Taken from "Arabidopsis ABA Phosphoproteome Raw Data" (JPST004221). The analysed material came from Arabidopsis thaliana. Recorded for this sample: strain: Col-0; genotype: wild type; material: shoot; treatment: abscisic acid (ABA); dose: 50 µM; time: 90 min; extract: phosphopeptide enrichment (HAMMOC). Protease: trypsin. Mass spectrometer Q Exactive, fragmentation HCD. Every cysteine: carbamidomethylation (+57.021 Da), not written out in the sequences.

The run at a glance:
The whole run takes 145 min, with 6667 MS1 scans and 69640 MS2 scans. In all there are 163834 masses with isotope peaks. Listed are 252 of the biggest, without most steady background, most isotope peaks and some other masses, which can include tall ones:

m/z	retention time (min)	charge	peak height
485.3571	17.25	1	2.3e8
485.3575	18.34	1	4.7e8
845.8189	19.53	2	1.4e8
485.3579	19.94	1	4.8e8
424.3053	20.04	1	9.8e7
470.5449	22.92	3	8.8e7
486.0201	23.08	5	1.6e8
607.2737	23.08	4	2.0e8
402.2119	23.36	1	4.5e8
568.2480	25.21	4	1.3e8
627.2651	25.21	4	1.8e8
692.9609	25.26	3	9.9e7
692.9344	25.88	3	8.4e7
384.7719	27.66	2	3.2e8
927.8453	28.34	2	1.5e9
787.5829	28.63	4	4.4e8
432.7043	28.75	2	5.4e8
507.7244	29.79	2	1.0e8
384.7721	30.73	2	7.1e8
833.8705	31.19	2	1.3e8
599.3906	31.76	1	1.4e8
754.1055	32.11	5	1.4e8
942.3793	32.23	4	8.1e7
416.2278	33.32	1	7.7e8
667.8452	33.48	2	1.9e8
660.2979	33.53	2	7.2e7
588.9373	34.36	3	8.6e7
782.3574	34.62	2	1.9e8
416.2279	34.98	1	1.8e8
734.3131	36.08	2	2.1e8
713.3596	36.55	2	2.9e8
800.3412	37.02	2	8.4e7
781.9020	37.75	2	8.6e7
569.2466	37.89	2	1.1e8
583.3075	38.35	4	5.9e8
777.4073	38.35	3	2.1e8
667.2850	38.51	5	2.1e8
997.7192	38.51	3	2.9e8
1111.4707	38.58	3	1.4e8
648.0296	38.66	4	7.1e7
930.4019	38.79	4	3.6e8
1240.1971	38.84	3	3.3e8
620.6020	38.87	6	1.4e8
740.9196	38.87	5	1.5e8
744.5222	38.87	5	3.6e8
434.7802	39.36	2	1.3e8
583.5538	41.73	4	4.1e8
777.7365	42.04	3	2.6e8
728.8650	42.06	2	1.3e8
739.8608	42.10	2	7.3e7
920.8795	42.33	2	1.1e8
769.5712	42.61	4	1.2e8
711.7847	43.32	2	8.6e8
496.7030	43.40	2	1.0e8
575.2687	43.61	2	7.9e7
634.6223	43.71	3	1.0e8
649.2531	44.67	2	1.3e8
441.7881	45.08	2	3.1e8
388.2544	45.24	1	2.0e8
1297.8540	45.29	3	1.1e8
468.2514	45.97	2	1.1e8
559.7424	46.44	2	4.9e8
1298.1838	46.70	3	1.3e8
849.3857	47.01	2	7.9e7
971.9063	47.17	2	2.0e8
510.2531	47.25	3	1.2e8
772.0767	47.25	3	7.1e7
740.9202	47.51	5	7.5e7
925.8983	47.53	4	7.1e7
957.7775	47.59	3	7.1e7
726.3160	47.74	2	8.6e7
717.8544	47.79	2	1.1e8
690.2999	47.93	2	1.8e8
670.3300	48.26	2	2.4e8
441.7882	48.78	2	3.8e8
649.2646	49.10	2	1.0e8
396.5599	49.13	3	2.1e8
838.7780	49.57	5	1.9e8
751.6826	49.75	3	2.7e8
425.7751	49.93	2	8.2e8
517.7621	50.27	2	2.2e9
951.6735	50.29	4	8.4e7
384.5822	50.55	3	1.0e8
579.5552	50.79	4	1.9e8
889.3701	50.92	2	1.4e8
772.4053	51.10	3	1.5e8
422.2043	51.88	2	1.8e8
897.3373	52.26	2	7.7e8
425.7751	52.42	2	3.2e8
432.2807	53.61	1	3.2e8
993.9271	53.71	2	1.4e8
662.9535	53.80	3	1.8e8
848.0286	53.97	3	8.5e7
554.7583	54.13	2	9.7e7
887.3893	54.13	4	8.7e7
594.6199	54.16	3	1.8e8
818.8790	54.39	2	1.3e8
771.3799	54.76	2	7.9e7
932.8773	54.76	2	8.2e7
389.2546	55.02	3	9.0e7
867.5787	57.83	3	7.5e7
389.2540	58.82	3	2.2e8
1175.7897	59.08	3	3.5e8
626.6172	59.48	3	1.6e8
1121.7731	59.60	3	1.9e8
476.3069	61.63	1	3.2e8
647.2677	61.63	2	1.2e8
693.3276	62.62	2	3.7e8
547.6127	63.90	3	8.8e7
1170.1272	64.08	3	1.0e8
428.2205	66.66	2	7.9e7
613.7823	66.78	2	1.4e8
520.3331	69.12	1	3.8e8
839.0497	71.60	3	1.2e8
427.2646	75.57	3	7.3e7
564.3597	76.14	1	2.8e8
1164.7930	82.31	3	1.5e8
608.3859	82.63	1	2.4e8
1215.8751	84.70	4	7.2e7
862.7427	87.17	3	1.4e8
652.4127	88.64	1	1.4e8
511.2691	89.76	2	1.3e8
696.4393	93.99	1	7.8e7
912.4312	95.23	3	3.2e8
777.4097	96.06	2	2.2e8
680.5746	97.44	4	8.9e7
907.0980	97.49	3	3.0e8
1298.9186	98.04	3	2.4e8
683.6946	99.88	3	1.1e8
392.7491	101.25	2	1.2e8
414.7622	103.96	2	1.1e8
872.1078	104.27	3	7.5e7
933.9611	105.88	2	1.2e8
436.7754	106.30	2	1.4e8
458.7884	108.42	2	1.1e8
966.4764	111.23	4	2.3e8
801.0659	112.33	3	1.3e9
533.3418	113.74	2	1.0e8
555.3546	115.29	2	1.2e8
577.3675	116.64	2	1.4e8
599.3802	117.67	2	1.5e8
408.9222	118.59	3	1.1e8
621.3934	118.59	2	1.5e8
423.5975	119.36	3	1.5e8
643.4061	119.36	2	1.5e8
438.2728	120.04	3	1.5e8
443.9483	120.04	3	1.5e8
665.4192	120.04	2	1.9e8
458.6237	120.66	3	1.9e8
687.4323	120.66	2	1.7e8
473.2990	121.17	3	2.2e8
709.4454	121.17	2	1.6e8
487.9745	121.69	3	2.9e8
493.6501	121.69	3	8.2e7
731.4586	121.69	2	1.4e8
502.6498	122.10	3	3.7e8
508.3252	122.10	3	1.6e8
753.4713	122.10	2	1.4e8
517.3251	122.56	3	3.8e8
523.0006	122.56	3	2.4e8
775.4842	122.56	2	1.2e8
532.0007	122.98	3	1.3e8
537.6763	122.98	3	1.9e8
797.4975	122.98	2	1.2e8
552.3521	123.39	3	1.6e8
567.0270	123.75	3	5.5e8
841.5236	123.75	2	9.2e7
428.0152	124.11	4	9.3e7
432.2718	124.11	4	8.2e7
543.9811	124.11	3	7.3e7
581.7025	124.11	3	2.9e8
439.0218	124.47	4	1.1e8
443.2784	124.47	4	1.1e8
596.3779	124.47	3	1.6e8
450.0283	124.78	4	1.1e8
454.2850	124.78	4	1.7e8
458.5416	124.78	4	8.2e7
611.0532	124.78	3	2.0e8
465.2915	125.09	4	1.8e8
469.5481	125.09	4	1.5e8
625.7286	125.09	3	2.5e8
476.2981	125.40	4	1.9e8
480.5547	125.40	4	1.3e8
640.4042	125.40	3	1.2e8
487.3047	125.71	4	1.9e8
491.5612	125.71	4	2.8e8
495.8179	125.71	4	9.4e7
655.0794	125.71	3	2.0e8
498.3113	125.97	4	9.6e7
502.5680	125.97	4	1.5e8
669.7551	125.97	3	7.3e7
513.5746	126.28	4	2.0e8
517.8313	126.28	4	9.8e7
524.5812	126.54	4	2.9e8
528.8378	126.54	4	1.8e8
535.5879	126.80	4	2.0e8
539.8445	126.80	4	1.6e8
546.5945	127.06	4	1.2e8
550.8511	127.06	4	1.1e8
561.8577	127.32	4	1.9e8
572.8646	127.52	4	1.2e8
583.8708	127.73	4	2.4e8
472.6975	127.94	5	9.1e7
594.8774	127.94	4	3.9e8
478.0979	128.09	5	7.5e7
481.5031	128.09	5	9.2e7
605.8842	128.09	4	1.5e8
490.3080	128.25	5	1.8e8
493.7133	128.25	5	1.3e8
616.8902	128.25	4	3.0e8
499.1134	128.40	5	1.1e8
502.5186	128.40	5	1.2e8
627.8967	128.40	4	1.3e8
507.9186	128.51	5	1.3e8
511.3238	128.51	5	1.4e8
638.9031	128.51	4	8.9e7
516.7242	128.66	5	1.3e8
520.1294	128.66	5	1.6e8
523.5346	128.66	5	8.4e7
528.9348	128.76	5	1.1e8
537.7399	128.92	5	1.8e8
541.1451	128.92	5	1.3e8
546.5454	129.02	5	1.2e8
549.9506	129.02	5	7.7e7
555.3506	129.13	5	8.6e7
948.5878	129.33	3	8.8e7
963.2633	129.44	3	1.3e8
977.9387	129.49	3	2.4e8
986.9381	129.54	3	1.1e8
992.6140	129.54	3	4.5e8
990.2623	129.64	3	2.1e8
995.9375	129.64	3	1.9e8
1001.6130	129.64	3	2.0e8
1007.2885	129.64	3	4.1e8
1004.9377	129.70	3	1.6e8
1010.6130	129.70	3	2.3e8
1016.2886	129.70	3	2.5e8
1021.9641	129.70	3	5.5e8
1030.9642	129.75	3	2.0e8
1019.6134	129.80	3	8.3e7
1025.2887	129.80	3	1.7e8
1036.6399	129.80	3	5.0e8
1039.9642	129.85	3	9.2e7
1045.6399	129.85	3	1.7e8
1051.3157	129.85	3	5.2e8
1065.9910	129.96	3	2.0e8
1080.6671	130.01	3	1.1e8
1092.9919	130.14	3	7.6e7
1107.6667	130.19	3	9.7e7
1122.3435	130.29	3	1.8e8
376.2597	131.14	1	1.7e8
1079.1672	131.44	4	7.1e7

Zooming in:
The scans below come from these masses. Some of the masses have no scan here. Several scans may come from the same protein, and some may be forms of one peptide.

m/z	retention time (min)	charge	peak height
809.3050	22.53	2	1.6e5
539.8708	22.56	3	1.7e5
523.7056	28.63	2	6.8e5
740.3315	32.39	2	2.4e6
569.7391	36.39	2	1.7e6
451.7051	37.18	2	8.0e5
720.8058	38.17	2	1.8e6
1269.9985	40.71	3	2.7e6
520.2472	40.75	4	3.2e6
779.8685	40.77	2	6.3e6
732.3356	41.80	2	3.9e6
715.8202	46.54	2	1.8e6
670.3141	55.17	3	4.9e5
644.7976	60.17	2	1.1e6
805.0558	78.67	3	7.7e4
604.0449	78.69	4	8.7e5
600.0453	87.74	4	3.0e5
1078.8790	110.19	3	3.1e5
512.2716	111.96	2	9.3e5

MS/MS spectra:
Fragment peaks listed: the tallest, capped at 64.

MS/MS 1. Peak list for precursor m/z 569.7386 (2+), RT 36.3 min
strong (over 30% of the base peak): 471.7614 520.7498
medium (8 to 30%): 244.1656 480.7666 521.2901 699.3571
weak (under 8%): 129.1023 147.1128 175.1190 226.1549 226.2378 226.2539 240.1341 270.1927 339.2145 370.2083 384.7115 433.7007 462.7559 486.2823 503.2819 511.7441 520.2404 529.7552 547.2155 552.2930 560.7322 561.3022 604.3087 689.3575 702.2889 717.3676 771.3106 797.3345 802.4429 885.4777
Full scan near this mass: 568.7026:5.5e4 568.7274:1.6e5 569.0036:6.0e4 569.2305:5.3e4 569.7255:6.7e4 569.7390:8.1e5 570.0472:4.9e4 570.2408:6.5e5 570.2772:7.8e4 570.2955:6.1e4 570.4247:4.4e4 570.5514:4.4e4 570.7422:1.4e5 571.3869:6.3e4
Marked peaks: 520.75 (prec-H3PO4++), 244.17 (y2+), 797.33 (b7-H3PO4+), 129.10 (y1-H2O+), 270.19 (b2+), 339.21 (b3-H3PO4+), 147.11 (y1+), 560.73 (prec-H2O++), 486.28 (b4-H3PO4+), 702.29 (y6+), 604.31 (y6-H3PO4+), 226.15 (y2-H2O+), 370.21 (y4-H3PO4+), 771.31 (y7-H3PO4+)
Proposed peptide: RLS(ph)FSGS(ph)PK
Match confidence: highly likely
Next best: none in contention

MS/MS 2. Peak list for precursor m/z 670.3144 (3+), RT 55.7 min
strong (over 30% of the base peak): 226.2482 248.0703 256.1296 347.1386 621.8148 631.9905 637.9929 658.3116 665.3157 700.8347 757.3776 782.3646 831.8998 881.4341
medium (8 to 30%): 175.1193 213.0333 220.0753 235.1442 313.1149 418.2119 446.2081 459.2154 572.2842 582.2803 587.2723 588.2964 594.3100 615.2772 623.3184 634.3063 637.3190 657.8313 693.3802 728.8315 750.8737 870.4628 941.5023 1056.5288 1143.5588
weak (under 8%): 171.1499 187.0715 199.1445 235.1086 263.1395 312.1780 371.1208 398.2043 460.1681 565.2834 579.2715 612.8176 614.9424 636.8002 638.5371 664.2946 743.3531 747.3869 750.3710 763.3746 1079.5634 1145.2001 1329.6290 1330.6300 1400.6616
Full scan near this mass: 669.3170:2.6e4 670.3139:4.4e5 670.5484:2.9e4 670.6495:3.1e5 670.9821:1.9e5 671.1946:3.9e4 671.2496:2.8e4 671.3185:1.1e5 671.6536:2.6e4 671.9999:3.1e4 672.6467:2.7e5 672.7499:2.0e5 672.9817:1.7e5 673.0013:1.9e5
Marked peaks: 248.07 (b2+), 782.36 (y14++), 347.14 (b3+), 831.90 (y15++), 757.38 (y6+), 881.43 (y16++), 700.83 (y13++), 658.31 (y5+), 665.32 (y12++), 446.21 (b4+), 941.50 (y8+), 1143.56 (y10+), 870.46 (y7+), 693.38 (y6-CH4SO+), 220.08 (a2+), 175.12 (y1+), 594.31 (y5-CH4SO+), 587.27 (y4+), 459.22 (y3+), 572.28 (y10++), 750.87 (y14-CH4SO++ M+1), 418.21 (a4+), 1056.53 (y9+), 235.14 (VY-CO internal), 235.11 (YA internal), 636.80 (y11++), 263.14 (VY internal), 1330.63 (y12+ M+1), 1329.63 (y12+), 187.07 (GE internal), 1079.56 (y10-CH4SO+), 750.37 (y14-CH4SO++), 312.18 (y2+), 1400.66 (y13+), 171.15 (VV-CO internal), 199.14 (VV internal)
Proposed peptide: SCVVYAGESDAIVAQM(ox)HR
Match confidence: almost certain
Next best: none in contention

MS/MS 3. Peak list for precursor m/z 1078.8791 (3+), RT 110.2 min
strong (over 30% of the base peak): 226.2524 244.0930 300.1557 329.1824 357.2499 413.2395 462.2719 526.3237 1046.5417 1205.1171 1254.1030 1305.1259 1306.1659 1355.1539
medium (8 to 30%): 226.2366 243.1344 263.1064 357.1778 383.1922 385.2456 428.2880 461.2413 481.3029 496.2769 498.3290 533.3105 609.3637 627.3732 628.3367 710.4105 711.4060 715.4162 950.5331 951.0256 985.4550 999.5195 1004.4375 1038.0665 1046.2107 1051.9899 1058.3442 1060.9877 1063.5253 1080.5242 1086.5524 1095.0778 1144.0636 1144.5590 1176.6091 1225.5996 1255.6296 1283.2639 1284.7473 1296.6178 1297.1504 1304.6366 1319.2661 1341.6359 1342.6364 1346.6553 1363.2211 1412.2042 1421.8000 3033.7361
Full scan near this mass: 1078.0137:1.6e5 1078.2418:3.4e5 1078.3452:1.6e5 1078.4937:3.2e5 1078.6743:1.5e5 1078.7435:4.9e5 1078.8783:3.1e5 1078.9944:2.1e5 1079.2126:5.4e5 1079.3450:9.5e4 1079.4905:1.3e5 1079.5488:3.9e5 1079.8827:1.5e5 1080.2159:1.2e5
Marked peaks: 300.16 (b3+), 413.24 (b4+), 357.25 (y3+), 1355.15 (y26++), 1046.54 (prec-H3PO4+++ M+1), 1306.17 (y26-H3PO4++), 1254.10 (y24++), 526.32 (b5+), 1205.12 (y24-H3PO4++), 385.25 (a4+), 428.29 (y4+), 1255.63 (y25-H3PO4++), 1144.56 (y22++ M+1), 999.52 (y19++), 498.33 (a5+), 1176.61 (y23-H3PO4++), 1086.55 (y21++), 1284.75 (y13+), 950.53 (y19-H3PO4++), 711.41 (y14++), 609.36 (b6-H2O+), 1304.64 (y25++), 627.37 (b6+), 1421.80 (y14+), 1225.60 (y23++), 1144.06 (y22++), 710.41 (b7-H2O+), 1046.21 (prec-H3PO4+++), 1346.66 (y26-NH3++), 243.13 (EL internal), 1095.08 (y22-H3PO4++), 1063.53 (b10+)
Proposed peptide: IGELITTGYDSSPNVS(ph)VHGASNFGPLLAPIK
Match confidence: highly likely
Next best: none in contention

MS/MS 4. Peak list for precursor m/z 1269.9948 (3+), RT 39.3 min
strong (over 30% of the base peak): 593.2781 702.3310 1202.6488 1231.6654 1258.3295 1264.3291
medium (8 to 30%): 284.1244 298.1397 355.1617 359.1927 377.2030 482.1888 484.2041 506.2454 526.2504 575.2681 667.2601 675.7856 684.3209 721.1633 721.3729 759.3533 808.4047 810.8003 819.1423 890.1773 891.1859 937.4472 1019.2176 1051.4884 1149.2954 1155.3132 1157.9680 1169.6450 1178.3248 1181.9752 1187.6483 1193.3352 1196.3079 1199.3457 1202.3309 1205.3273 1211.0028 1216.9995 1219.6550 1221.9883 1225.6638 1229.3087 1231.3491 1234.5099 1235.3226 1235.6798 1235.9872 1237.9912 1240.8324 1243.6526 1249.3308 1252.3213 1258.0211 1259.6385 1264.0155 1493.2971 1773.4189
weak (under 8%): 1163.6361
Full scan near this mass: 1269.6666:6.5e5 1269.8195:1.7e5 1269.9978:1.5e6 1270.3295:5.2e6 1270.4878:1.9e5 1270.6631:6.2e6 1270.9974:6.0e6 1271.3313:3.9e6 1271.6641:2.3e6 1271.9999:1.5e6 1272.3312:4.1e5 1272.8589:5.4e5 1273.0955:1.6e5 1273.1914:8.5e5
Marked peaks: nothing assigned
Proposed peptide: unknown

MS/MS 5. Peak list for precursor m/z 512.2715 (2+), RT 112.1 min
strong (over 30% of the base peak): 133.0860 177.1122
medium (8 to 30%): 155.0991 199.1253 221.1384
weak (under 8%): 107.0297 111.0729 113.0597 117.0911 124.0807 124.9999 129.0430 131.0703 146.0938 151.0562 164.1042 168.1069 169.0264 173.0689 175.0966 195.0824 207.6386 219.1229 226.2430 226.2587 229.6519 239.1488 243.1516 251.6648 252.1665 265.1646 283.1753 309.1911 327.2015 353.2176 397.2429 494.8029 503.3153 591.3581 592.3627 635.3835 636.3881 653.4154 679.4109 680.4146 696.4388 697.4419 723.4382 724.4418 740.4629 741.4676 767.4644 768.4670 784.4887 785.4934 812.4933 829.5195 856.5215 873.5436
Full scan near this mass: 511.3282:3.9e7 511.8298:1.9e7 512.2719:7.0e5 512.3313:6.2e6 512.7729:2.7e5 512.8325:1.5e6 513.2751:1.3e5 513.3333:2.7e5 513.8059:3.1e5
Marked peaks: 785.49 (y6+), 768.47 (y6-NH3+), 353.22 (b4-H3PO4+), 856.52 (y7+)
Proposed peptide: S(ph)AVIEIRR
Match confidence: about even
Next best: none in contention

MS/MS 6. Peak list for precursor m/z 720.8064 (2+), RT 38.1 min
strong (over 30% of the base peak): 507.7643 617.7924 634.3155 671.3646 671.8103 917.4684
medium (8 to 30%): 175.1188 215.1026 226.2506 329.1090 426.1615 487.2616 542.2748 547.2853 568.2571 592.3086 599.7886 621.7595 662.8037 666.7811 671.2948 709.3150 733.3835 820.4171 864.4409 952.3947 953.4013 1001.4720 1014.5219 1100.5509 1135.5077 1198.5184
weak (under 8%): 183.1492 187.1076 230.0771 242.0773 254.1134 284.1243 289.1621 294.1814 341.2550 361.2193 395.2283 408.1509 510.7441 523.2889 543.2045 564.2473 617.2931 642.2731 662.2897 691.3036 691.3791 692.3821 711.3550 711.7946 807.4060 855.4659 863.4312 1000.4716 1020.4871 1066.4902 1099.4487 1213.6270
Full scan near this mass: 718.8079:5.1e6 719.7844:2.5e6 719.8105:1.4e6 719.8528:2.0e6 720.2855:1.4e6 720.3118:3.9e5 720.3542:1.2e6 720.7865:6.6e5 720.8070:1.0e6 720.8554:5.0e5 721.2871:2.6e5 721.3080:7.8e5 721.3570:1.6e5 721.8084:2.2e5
Marked peaks: 671.81 (prec-H3PO4++), 917.47 (y9+), 507.76 (y10++), 634.32 (y6+), 599.79 (y12-H3PO4++), 542.27 (y11-H3PO4++), 1014.52 (y10+), 709.32 (b8-H3PO4+), 329.11 (b4-H3PO4+), 175.12 (y1+), 820.42 (y8+), 426.16 (b5-H3PO4+), 547.29 (y5+), 733.38 (y7+), 187.11 (SV internal), 361.22 (y3+), 711.79 (prec-H2O++), 617.29 (y6-NH3+), 242.08 (b3-H2O+)
Proposed peptide: GSDS(ph)PPSVSGESVR
Match confidence: almost certain
Next best: none in contention

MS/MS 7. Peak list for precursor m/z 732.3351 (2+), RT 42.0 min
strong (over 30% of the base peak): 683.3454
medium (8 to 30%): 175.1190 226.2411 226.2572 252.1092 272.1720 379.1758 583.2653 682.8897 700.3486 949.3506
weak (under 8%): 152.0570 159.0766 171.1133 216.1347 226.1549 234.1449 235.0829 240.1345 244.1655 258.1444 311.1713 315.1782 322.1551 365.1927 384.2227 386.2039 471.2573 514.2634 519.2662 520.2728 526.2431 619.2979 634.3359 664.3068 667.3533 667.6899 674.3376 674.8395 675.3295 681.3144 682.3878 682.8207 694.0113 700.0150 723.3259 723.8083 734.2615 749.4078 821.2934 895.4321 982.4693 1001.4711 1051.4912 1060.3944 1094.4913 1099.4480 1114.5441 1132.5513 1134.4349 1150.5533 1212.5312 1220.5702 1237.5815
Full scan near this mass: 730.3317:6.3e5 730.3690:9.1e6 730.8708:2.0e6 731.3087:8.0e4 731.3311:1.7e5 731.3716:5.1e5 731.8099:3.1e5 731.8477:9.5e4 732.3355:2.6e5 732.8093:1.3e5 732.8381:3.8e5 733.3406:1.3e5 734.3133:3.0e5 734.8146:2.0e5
Marked peaks: 683.35 (prec-H3PO4++), 895.43 (y8+), 234.14 (y2+), 723.33 (prec-H2O++), 526.24 (y10-H3PO4++), 1051.49 (y10-H3PO4+), 1237.58 (y12-H3PO4+), 982.47 (y9+), 216.13 (b2+), 520.27 (y5+), 1150.55 (y11-H3PO4+), 384.22 (b4-H3PO4+), 619.30 (y12-H3PO4++), 471.26 (b5-H3PO4+), 1132.55 (b11-H3PO4+)
Proposed peptide: KSVS(ph)SPFMNTASK
Match confidence: highly likely
Next best: KSVSS(ph)PFMNTASK (less likely)

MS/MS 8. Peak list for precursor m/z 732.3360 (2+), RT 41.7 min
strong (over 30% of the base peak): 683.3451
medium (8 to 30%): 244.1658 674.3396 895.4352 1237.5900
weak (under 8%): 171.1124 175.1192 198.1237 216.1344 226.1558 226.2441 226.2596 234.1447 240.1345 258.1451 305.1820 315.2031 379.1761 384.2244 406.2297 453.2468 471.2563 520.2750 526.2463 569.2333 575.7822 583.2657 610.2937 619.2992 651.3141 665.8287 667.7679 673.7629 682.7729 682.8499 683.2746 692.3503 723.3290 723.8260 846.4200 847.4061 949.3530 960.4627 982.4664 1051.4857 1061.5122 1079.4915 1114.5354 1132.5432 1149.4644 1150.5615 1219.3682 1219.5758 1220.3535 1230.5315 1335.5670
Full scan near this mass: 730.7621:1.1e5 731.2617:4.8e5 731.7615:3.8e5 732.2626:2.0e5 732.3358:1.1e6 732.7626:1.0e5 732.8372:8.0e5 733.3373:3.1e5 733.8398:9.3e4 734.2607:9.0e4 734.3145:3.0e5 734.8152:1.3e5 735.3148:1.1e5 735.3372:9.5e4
Same precursor as scan 7 and at about the same time. The peaks in common include scan 7's b2+, y2+, y5+, y8+ and y9+.
Marked peaks: 683.35 (prec-H3PO4++), 895.44 (y8+), 1237.59 (y12-H3PO4+), 234.14 (y2+), 982.47 (y9+), 723.83 (prec-NH3++), 723.33 (prec-H2O++), 1150.56 (y11-H3PO4+), 384.22 (b4-H3PO4+), 1051.49 (y10-H3PO4+), 216.13 (b2+), 471.26 (b5-H3PO4+), 1219.58 (b12-H3PO4+), 406.23 (y4+), 1132.54 (b11-H3PO4+), 520.28 (y5+), 305.18 (y3+), 1335.57 (y12+), 1149.46 (y10+), 651.31 (y6+), 846.42 (b8-H3PO4+), 619.30 (y12-H3PO4++), 198.12 (b2-H2O+), 315.20 (b3+), 960.46 (b9-H3PO4+), 1230.53 (b11+), 575.78 (y11-H3PO4++), 526.25 (y10-H3PO4++), 610.29 (b12-H3PO4++), 569.23 (b5+), 1061.51 (b10-H3PO4+)
Proposed peptide: KSVS(ph)SPFMNTASK
Match confidence: highly likely
Next best: none in contention

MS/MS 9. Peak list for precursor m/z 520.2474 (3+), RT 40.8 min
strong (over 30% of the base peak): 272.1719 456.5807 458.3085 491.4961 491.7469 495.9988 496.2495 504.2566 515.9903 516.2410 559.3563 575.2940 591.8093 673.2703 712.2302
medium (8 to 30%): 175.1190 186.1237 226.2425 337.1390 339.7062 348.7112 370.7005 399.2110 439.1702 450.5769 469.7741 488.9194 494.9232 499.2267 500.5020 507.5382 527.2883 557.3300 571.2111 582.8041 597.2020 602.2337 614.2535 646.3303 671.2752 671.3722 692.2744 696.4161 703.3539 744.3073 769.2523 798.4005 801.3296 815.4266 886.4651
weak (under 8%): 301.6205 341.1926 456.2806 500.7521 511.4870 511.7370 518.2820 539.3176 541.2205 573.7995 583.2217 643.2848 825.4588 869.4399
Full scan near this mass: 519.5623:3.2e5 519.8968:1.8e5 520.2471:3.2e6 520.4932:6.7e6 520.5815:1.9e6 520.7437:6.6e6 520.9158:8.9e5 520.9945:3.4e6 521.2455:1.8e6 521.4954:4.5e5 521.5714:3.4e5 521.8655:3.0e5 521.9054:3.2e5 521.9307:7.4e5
Marked peaks: 504.26 (y4-H3PO4+), 673.27 (y5+), 272.17 (y2+), 575.29 (y5-H3PO4+), 602.23 (y4+), 815.43 (b8+), 370.70 (b7-H2O++), 886.47 (b9+), 744.31 (y6+), 175.12 (y1+), 399.21 (b8-H2O++), 646.33 (y6-H3PO4+), 337.14 (y5++), 671.37 (b6+), 439.17 (y3+), 801.33 (y7+), 703.35 (y7-H3PO4+), 798.40 (b8-NH3+), 557.33 (b5+), 456.28 (b4+), 301.62 (y4++), 869.44 (b9-NH3+), 341.19 (y3-H3PO4+), 539.32 (b5-H2O+)
Proposed peptide: KLDVTNSGAAYS(ph)PR
Match confidence: almost certain
Next best: none in contention

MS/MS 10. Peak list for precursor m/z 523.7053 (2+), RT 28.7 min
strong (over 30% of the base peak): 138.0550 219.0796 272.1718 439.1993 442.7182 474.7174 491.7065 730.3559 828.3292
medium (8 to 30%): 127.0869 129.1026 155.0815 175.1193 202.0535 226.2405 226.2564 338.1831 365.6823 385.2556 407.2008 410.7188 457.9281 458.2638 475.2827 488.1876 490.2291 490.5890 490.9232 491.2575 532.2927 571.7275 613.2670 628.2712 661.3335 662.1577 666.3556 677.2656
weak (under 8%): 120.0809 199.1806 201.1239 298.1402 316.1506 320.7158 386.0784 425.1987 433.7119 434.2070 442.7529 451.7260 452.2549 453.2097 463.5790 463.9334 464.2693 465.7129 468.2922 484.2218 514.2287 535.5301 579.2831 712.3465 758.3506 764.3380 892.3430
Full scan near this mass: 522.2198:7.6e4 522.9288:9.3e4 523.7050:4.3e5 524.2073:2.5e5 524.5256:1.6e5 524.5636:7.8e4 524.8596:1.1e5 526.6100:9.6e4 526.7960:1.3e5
Marked peaks: 474.72 (prec-H3PO4++), 272.17 (y2+), 730.36 (y6-H3PO4+), 491.71 (prec-CH4SO++), 828.33 (y6+), 439.20 (y7-H3PO4++), 219.08 (b2+), 155.08 (b2-CH4SO+), 488.19 (y7++), 385.26 (y3+), 677.27 (b6-H3PO4+), 532.29 (y4+), 175.12 (y1+), 661.33 (y5+), 662.16 (b5+), 365.68 (y6-H3PO4++), 468.29 (y4-CH4SO+), 764.34 (y6-CH4SO+), 386.08 (b3+)
Proposed peptide: AM(ox)S(ph)EM(ox)IPR
Match confidence: almost certain
Next best: none in contention

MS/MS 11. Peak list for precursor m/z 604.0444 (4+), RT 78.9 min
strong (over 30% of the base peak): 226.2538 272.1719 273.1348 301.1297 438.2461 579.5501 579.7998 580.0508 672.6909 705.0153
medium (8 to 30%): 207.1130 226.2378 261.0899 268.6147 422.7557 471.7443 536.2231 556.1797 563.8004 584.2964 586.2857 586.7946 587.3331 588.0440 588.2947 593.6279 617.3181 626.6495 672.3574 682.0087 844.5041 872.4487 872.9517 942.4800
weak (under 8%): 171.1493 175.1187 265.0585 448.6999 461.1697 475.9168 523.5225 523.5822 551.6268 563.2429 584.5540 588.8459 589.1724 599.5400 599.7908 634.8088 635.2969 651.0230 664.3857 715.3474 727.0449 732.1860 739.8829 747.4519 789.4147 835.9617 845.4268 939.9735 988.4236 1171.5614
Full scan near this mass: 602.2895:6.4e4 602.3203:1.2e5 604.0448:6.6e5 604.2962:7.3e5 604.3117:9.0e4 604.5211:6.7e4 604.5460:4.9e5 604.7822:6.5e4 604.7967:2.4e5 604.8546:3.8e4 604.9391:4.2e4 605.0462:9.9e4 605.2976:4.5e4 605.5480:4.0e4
Marked peaks: 301.13 (b2+), 272.17 (y2+), 273.13 (a2+), 579.80 (prec-H3PO4++++ M+1), 705.02 (y19+++), 438.25 (y4-H3PO4+), 580.05 (prec-H3PO4++++ M+2), 579.55 (prec-H3PO4++++), 471.74 (y8++), 626.65 (b17+++), 536.22 (y4+), 422.76 (y8-H3PO4++), 588.29 (prec-CH4SO++++ M+1), 844.50 (y8-H3PO4+), 942.48 (y8+), 588.04 (prec-CH4SO++++), 593.63 (b16+++), 268.61 (y4++), 789.41 (y14-H2O++), 747.45 (y7-H3PO4+), 664.39 (y12-H3PO4++), 988.42 (b9+), 175.12 (y1+), 563.24 (b10++), 845.43 (y7+), 475.92 (y12+++), 461.17 (PTM(ox)N(deam) internal), 551.63 (y15+++), 635.30 (y5+), 265.06 (PS(ph) internal), 523.58 (b14+++), 599.54 (prec-H2O++++), 599.79 (prec-NH3++++), 739.88 (y13-H2O++)
Proposed peptide: HYPTM(ox)N(deam)GVAHAFKPPLVPS(ph)PR
Match confidence: highly likely
Next best: none in contention

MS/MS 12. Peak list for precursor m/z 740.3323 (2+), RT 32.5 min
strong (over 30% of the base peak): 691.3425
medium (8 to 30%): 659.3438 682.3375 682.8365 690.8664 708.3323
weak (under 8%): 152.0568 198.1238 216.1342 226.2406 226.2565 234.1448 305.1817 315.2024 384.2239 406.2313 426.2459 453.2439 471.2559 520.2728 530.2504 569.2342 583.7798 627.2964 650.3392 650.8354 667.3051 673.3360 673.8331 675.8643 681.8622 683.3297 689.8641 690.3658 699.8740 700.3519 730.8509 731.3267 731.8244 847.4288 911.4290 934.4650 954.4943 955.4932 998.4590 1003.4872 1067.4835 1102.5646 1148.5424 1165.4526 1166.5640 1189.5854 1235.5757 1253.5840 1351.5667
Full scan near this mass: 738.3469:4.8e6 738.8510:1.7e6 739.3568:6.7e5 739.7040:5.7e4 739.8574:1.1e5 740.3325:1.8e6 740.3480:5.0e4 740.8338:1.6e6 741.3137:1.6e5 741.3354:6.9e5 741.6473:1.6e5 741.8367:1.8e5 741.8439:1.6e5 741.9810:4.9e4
Against scan 8, this peptide measures about 15.99 Da heavier. Shared peaks include scan 8's b2+, b3+, b5+, y2+, y3+, y4+ and y5+. Moved by the same mass: scan 8's y6+ to 667.31, y8+ to 911.43, y9+ to 998.46, y10+ to 1165.45, y12+ to 1351.57.
Marked peaks: 691.34 (prec-H3PO4++), 708.33 (prec-CH4SO++), 911.43 (y8+), 234.14 (y2+), 731.82 (prec-NH3++), 731.33 (prec-H2O++), 1253.58 (y12-H3PO4+), 384.22 (b4-H3PO4+), 471.26 (b5-H3PO4+), 847.43 (y8-CH4SO+), 216.13 (b2+), 998.46 (y9+), 1067.48 (y10-H3PO4+), 627.30 (y12-H3PO4++), 305.18 (y3+), 520.27 (y5+), 315.20 (b3+), 1148.54 (b11-H3PO4+), 1235.58 (b12-H3PO4+), 1165.45 (y10+), 406.23 (y4+), 583.78 (y11-H3PO4++), 198.12 (b2-H2O+), 1351.57 (y12+), 667.31 (y6+), 934.47 (y9-CH4SO+), 569.23 (b5+)
Proposed peptide: KSVS(ph)SPFM(ox)NTASK
Match confidence: highly likely
Next best: KSVSS(ph)PFM(ox)NTASK (less likely)

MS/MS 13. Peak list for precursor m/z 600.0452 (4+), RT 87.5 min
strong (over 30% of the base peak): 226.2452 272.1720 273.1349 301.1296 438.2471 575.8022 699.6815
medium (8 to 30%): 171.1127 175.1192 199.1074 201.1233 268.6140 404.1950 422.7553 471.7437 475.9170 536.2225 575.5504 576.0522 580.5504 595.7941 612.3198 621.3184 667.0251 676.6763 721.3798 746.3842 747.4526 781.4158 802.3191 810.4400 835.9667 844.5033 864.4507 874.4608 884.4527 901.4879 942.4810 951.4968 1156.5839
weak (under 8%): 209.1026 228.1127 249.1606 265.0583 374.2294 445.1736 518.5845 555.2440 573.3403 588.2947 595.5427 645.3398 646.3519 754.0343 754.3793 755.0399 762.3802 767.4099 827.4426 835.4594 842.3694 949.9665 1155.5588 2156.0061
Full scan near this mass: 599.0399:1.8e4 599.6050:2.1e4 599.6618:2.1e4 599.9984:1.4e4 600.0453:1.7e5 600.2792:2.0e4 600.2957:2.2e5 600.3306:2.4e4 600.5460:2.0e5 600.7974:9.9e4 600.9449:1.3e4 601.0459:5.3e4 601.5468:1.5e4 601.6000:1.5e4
Compared with scan 11, this peptide measures about 16.00 Da lighter. Recurring here: scan 11's b2+, y1+, y2+, y4+, y4++, y8+, y8++ and y12+++. Shifted by that mass, divided by the ion's charge: that scan's b10++ to 555.24, b16+++ to 588.29, b17+++ to 621.32, y19+++ to 699.68.
Marked peaks: 301.13 (b2+), 273.13 (a2+), 272.17 (y2+), 699.68 (y19+++), 575.80 (prec-H3PO4++++ M+1), 438.25 (y4-H3PO4+), 576.05 (prec-H3PO4++++ M+2), 575.55 (prec-H3PO4++++), 422.76 (y8-H3PO4++), 471.74 (y8++), 942.48 (y8+), 536.22 (y4+), 621.32 (b17+++), 475.92 (y12+++), 747.45 (y7-H3PO4+), 199.11 (PT internal), 171.11 (VA internal), 844.50 (y8-H3PO4+), 595.79 (prec-NH3++++), 951.50 (y18-H3PO4++), 884.45 (y16++), 268.61 (y4++), 175.12 (y1+), 802.32 (b7+), 835.97 (y16-H3PO4++ M+1), 555.24 (b10++), 588.29 (b16+++), 949.97 (y17++), 445.17 (PTMN(deam) internal), 754.03 (y20+++), 265.06 (PS(ph) internal), 374.23 (y7-H3PO4++), 835.46 (y16-H3PO4++), 209.10 (AH internal), 595.54 (prec-H2O++++)
Proposed peptide: HYPTMN(deam)GVAHAFKPPLVPS(ph)PR
Match confidence: highly likely
Next best: none in contention

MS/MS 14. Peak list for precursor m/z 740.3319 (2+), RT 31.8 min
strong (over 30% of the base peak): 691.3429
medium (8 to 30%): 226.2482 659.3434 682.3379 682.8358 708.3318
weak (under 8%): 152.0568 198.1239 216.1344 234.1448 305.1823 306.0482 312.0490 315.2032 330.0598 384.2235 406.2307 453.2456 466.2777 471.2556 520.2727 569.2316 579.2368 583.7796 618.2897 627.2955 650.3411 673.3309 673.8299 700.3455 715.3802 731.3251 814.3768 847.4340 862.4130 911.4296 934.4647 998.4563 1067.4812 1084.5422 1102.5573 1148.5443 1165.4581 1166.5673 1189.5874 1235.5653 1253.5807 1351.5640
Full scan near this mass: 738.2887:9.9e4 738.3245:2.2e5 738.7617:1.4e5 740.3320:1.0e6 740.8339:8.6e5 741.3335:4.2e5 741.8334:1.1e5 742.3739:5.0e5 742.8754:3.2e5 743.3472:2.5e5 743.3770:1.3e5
The same precursor as scan 12. The peaks in common include that scan's y2+, y3+, y4+, y5+, y8+, y9+, y10+ and y12+.
Marked peaks: 691.34 (prec-H3PO4++), 708.33 (prec-CH4SO++), 234.14 (y2+), 911.43 (y8+), 731.33 (prec-H2O++), 1253.58 (y12-H3PO4+), 384.22 (b4-H3PO4+), 847.43 (y8-CH4SO+), 998.46 (y9+), 471.26 (b5-H3PO4+), 216.13 (b2+), 1067.48 (y10-H3PO4+), 583.78 (y11-H3PO4++), 627.30 (y12-H3PO4++), 305.18 (y3+), 315.20 (b3+), 1235.57 (b12-H3PO4+), 1148.54 (b11-H3PO4+), 520.27 (y5+), 934.46 (y9-CH4SO+), 198.12 (b2-H2O+), 1351.56 (y12+), 406.23 (y4+), 569.23 (b5+), 862.41 (b8-H3PO4+), 618.29 (b12-H3PO4++), 579.24 (b10-H2O++), 1165.46 (y10+), 814.38 (y7+), 715.38 (b7-H3PO4+)
Proposed peptide: KSVS(ph)SPFM(ox)NTASK
Match confidence: highly likely
Next best: KSVSS(ph)PFM(ox)NTASK (less likely)

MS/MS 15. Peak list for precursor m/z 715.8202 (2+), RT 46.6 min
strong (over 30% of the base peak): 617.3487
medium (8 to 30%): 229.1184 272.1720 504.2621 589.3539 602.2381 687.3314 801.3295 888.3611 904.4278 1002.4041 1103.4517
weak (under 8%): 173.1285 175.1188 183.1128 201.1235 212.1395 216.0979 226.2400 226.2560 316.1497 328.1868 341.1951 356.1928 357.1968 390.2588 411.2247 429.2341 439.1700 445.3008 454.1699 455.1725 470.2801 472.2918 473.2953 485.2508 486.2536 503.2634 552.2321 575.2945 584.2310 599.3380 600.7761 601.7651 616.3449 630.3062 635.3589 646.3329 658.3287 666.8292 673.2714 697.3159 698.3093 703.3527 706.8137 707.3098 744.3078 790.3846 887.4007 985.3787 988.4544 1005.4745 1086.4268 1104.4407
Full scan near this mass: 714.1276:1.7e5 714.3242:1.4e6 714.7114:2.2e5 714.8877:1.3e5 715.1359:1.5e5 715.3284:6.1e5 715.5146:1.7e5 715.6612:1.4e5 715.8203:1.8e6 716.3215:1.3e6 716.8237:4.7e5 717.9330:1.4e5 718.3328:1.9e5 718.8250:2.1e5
Compared with scan 9, this peptide measures about 128.09 Da lighter. Recurring here: that scan's y1+, y2+, y3+, y4+, y5+, y6+ and y7+. Shifted by that mass: that scan's b4+ to 328.19 (b3+ here), b5+ to 429.23 (b4+ here), b8+ to 687.33 (b7+ here).
Marked peaks: 272.17 (y2+), 602.24 (y4+), 229.12 (b2+), 504.26 (y4-H3PO4+), 801.33 (y7+), 888.36 (y8+), 1103.45 (y10+), 687.33 (b7+), 1002.40 (y9+), 904.43 (y9-H3PO4+), 703.35 (y7-H3PO4+), 1005.47 (y10-H3PO4+), 790.38 (y8-H3PO4+), 201.12 (a2+), 673.27 (y5+), 328.19 (b3+), 429.23 (b4+), 439.17 (y3+), 575.29 (y5-H3PO4+), 744.31 (y6+), 666.83 (prec-H3PO4++), 707.31 (prec-NH3++), 411.22 (b4-H2O+), 646.33 (y6-H3PO4+), 706.81 (prec-H2O++), 601.77 (y11++), 985.38 (y9-NH3+), 216.10 (TN internal), 341.20 (y3-H3PO4+), 316.15 (DVT internal), 1086.43 (y10-NH3+), 175.12 (y1+), 552.23 (y10++), 630.31 (b6+)
Proposed peptide: LDVTNSGAAYS(ph)PR
Match confidence: almost certain
Next best: none in contention

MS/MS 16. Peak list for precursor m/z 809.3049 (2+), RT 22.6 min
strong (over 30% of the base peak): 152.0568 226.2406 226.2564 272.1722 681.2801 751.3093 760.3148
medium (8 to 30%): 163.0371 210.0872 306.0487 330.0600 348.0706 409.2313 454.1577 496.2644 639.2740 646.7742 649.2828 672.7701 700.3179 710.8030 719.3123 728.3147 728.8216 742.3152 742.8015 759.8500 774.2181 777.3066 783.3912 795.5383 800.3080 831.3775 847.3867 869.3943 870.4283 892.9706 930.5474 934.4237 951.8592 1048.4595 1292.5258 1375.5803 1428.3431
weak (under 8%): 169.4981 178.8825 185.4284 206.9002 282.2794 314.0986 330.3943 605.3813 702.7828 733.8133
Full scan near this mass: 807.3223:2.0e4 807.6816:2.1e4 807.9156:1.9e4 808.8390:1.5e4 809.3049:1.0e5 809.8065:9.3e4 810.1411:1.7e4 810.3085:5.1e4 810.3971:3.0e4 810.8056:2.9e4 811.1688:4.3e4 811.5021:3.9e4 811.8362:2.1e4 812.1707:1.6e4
Marked peaks: 760.31 (prec-H3PO4++), 681.28 (y12-H3PO4++), 272.17 (y2+), 700.32 (y6+), 800.31 (prec-H2O++), 646.77 (y11++), 847.39 (y7+), 777.31 (prec-CH4SO++), 870.43 (y8-CH4SO+), 1292.53 (y11+), 1048.46 (y9+), 783.39 (y7-CH4SO+), 934.42 (y8+), 496.26 (y4+), 409.23 (y3+)
Proposed peptide: ASS(ph)EDNSFGM(ox)SHPR
Match confidence: highly likely
Next best: none in contention

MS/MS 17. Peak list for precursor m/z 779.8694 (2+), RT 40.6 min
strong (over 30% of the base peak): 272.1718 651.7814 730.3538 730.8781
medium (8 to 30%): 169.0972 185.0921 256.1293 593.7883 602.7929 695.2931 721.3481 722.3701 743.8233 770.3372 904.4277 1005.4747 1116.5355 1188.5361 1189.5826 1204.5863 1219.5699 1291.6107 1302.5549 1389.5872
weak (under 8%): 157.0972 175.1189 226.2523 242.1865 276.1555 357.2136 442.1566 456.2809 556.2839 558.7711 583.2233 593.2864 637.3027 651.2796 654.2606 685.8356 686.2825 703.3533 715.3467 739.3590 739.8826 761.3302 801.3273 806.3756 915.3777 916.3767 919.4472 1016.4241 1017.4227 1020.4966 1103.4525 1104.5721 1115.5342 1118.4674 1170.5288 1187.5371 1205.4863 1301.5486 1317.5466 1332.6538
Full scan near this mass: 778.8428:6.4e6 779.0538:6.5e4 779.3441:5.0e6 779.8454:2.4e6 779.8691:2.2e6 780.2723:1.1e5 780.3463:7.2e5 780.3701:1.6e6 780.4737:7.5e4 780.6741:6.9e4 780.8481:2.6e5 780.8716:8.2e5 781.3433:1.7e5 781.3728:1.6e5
Same neutral mass as scan 9, in a different charge state and at about the same time. Recurring here: that scan's b4+, y1+, y2+ and y7+.
Marked peaks: 730.88 (prec-H3PO4++), 272.17 (y2+), 1189.58 (b12-H3PO4+), 1005.47 (y10-H3PO4+), 1219.57 (y12-H3PO4+), 904.43 (y9-H3PO4+), 801.33 (y7+), 175.12 (y1+), 703.35 (y7-H3PO4+), 1103.45 (y10+), 1317.55 (y12+), 456.28 (b4+), 357.21 (b3+), 1332.65 (y13-H3PO4+), 242.19 (b2+)
Proposed peptide: KLDVTNSGAAYS(ph)PR
Match confidence: almost certain
Next best: none in contention

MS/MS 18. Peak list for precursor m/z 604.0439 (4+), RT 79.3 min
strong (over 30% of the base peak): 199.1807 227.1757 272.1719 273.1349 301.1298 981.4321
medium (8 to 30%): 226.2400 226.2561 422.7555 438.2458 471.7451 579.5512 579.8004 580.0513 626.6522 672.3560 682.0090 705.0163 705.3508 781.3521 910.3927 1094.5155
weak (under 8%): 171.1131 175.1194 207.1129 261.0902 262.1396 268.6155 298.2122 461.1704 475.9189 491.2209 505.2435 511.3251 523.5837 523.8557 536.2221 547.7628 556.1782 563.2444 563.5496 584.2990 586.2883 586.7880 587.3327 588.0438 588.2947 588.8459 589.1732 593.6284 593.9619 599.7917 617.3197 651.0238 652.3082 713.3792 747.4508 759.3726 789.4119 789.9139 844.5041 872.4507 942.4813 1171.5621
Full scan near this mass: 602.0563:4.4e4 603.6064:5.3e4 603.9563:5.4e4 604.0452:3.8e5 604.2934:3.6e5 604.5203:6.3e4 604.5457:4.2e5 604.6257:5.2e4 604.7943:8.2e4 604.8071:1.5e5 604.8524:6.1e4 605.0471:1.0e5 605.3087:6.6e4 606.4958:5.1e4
The same precursor as scan 11 and at about the same time. Recurring here: that scan's y1+, y2+, y4+, y4++, y8+, y8++, y12+++ and y19+++.
Marked peaks: 272.17 (y2+), 301.13 (b2+), 273.13 (a2+), 705.35 (y19+++ M+1), 579.80 (prec-H3PO4++++ M+1), 580.05 (prec-H3PO4++++ M+2), 579.55 (prec-H3PO4++++), 705.02 (y19+++), 438.25 (y4-H3PO4+), 626.65 (b17+++), 422.76 (y8-H3PO4++), 471.75 (y8++), 942.48 (y8+), 588.04 (prec-CH4SO++++), 588.29 (prec-CH4SO++++ M+1), 844.50 (y8-H3PO4+), 536.22 (y4+), 747.45 (y7-H3PO4+), 268.62 (y4++), 789.91 (y14-NH3++), 563.24 (b10++), 593.96 (b16+++ M+1), 175.12 (y1+), 759.37 (y20+++), 461.17 (PTM(ox)N(deam) internal), 599.79 (prec-NH3++++), 475.92 (y12+++), 593.63 (b16+++), 523.58 (b14+++), 713.38 (y12++)
Proposed peptide: HYPTM(ox)N(deam)GVAHAFKPPLVPS(ph)PR
Match confidence: more likely than not
Next best: none in contention

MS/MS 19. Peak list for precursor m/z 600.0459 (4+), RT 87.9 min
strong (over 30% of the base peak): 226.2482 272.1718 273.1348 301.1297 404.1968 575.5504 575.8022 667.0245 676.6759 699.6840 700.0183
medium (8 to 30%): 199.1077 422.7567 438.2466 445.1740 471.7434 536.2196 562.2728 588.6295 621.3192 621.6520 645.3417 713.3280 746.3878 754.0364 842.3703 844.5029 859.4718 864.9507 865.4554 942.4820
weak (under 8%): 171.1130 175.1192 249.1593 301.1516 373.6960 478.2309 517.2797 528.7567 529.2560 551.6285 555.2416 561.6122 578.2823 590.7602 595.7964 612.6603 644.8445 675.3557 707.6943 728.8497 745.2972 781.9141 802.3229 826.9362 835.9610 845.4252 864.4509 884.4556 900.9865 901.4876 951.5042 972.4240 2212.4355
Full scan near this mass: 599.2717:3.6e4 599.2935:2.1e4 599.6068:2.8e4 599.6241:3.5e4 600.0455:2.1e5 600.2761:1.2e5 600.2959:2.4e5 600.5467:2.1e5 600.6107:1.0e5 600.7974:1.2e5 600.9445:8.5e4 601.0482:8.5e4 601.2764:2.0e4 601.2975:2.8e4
The same precursor as scan 13 and at about the same time. Recurring here: that scan's y1+, y2+, y4+, y8+, y8++, y16++, y19+++ and y20+++.
Marked peaks: 301.13 (b2+), 272.17 (y2+), 700.02 (y19+++ M+1), 273.13 (a2+), 575.55 (prec-H3PO4++++), 575.80 (prec-H3PO4++++ M+1), 699.68 (y19+++), 438.25 (y4-H3PO4+), 621.65 (b17+++ M+1), 471.74 (y8++), 621.32 (b17+++), 422.76 (y8-H3PO4++), 536.22 (y4+), 844.50 (y8-H3PO4+), 754.04 (y20+++), 942.48 (y8+), 199.11 (PT internal), 445.17 (PTMN(deam) internal), 175.12 (y1+), 951.50 (y18-H3PO4++), 171.11 (VA internal), 551.63 (y15+++), 802.32 (b7+), 901.49 (y17-H3PO4++ M+1), 972.42 (b9+), 845.43 (y7+), 590.76 (b11++), 884.46 (y16++), 555.24 (b10++), 826.94 (y15++), 900.99 (y17-H3PO4++), 644.84 (y11++), 745.30 (b6+)
Proposed peptide: HYPTMN(deam)GVAHAFKPPLVPS(ph)PR
Match confidence: highly likely
Next best: none in contention

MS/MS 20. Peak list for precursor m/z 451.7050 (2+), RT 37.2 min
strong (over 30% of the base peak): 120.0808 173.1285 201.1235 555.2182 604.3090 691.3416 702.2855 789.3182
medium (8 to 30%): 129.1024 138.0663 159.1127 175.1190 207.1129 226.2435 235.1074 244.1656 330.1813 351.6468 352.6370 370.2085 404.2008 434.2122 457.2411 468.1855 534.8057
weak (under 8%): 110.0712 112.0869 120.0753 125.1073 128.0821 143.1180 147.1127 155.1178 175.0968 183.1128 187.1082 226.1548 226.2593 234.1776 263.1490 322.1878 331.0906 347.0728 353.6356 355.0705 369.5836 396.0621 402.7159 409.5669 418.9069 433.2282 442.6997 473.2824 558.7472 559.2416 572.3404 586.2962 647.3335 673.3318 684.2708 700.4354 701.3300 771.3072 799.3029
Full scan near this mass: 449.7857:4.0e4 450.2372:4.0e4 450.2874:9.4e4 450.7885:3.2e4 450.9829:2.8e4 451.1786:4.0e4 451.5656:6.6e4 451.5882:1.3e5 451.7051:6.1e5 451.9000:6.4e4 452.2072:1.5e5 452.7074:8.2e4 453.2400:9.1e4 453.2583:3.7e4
Relative to scan 1, the neutral mass is about 236.07 Da lighter. The peaks in common include that scan's y1+, y2+ and y6+.
Marked peaks: 702.29 (y6+), 789.32 (y7+), 173.13 (a2+), 120.08 (F immonium), 604.31 (y6-H3PO4+), 201.12 (b2+), 555.22 (y5+), 691.34 (y7-H3PO4+), 244.17 (y2+), 457.24 (y5-H3PO4+), 370.21 (y4-H3PO4+), 468.19 (y4+), 129.10 (y1-H2O+), 351.65 (y6++), 207.11 (SF-CO internal), 235.11 (SF internal), 330.18 (b3-H2O+), 771.31 (y7-H2O+), 402.72 (prec-H3PO4++), 147.11 (y1+), 226.15 (y2-H2O+), 442.70 (prec-H2O++), 684.27 (y6-H2O+), 183.11 (b2-H2O+)
Proposed peptide: LSFSGS(ph)PK
Match confidence: almost certain
Next best: none in contention

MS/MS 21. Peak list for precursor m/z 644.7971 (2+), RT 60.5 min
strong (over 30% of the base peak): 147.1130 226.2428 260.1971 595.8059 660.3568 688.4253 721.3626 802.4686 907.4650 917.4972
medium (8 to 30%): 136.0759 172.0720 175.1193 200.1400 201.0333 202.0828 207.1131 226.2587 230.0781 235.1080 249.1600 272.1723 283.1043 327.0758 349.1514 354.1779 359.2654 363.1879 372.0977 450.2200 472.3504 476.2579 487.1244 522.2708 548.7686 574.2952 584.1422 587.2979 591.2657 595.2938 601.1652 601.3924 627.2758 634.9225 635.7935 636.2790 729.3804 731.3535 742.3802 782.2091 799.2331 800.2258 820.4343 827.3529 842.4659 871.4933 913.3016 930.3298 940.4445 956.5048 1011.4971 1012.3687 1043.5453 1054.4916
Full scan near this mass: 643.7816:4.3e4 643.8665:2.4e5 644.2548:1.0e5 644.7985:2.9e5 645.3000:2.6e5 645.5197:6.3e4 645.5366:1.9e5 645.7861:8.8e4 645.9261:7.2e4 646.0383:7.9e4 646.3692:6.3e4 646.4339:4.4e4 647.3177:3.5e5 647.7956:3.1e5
Marked peaks: 147.11 (y1+), 660.36 (y6+), 595.81 (prec-H3PO4++), 827.35 (y7+), 636.28 (prec-NH3++), 450.22 (y4+), 729.38 (y7-H3PO4+), 842.47 (y8-H3PO4+), 235.11 (b2+), 207.11 (a2+), 635.79 (prec-H2O++), 1054.49 (y9+), 349.15 (b3+), 956.50 (y9-H3PO4+), 940.44 (y8+), 363.19 (y3+), 1043.55 (y10-H3PO4+), 522.27 (y10-H3PO4++)
Proposed peptide: FSNLS(ph)PLSSEK
Match confidence: almost certain
Next best: none in contention

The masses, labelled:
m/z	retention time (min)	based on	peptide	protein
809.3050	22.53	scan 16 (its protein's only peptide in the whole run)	ASS(ph)EDNSFGM(ox)SHPR	Uncharacterized protein (Q9FMQ6) (rests on one peptide)
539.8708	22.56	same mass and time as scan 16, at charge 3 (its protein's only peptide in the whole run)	ASS(ph)EDNSFGM(ox)SHPR	Uncharacterized protein (Q9FMQ6) (rests on one peptide)
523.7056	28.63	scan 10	AM(ox)S(ph)EM(ox)IPR	IQD3
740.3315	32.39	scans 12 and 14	KSVS(ph)SPFM(ox)NTASK (site uncertain)	NIA1
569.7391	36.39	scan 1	RLS(ph)FSGS(ph)PK	IQD3
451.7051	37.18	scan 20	LSFSGS(ph)PK	IQD3
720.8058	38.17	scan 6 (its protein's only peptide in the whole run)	GSDS(ph)PPSVSGESVR	Uncharacterized protein (Q9FMQ6) (rests on one peptide)
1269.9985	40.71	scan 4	not assigned	-
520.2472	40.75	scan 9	KLDVTNSGAAYS(ph)PR	IQD3
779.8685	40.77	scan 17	KLDVTNSGAAYS(ph)PR	IQD3
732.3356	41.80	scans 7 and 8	KSVS(ph)SPFMNTASK	NIA1
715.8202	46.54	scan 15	LDVTNSGAAYS(ph)PR	IQD3
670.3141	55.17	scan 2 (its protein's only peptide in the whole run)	SCVVYAGESDAIVAQM(ox)HR	At5g01750 (rests on one peptide)
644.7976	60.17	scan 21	FSNLS(ph)PLSSEK	IQD3
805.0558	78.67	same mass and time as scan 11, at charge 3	HYPTM(ox)N(deam)GVAHAFKPPLVPS(ph)PR	NIA1
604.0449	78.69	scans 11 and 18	HYPTM(ox)N(deam)GVAHAFKPPLVPS(ph)PR	NIA1
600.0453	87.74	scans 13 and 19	HYPTMN(deam)GVAHAFKPPLVPS(ph)PR	NIA1
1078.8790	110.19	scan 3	IGELITTGYDSSPNVS(ph)VHGASNFGPLLAPIK	NIA1
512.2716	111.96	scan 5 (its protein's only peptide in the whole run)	S(ph)AVIEIRR (uncertain)	Acyl-coenzyme A thioesterase 13 (Q940V5), if the peptide is right (rests on one peptide)

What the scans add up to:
- Scans 1, 9, 10, 15, 17, 20 and 21: 6 peptides of Protein IQ-DOMAIN 3 (IQD3, Q9FT53). These scans cover residues 37-50, 293-300, 384-394 and 399-407 of its 430 residues.
- Scans 3, 7, 8, 11, 12, 13, 14 and 19: 3 peptides of Nitrate reductase [NADH] 1 (NIA1, P11832). These scans cover residues 9-29, 534-546 and 616-646 of its 917 residues. Scan 18 may belong here too.
- Scans 6 and 16: 2 peptides of Uncharacterized protein (Q9FMQ6). These scans cover residues 80-93 and 215-228 of its 1180 residues.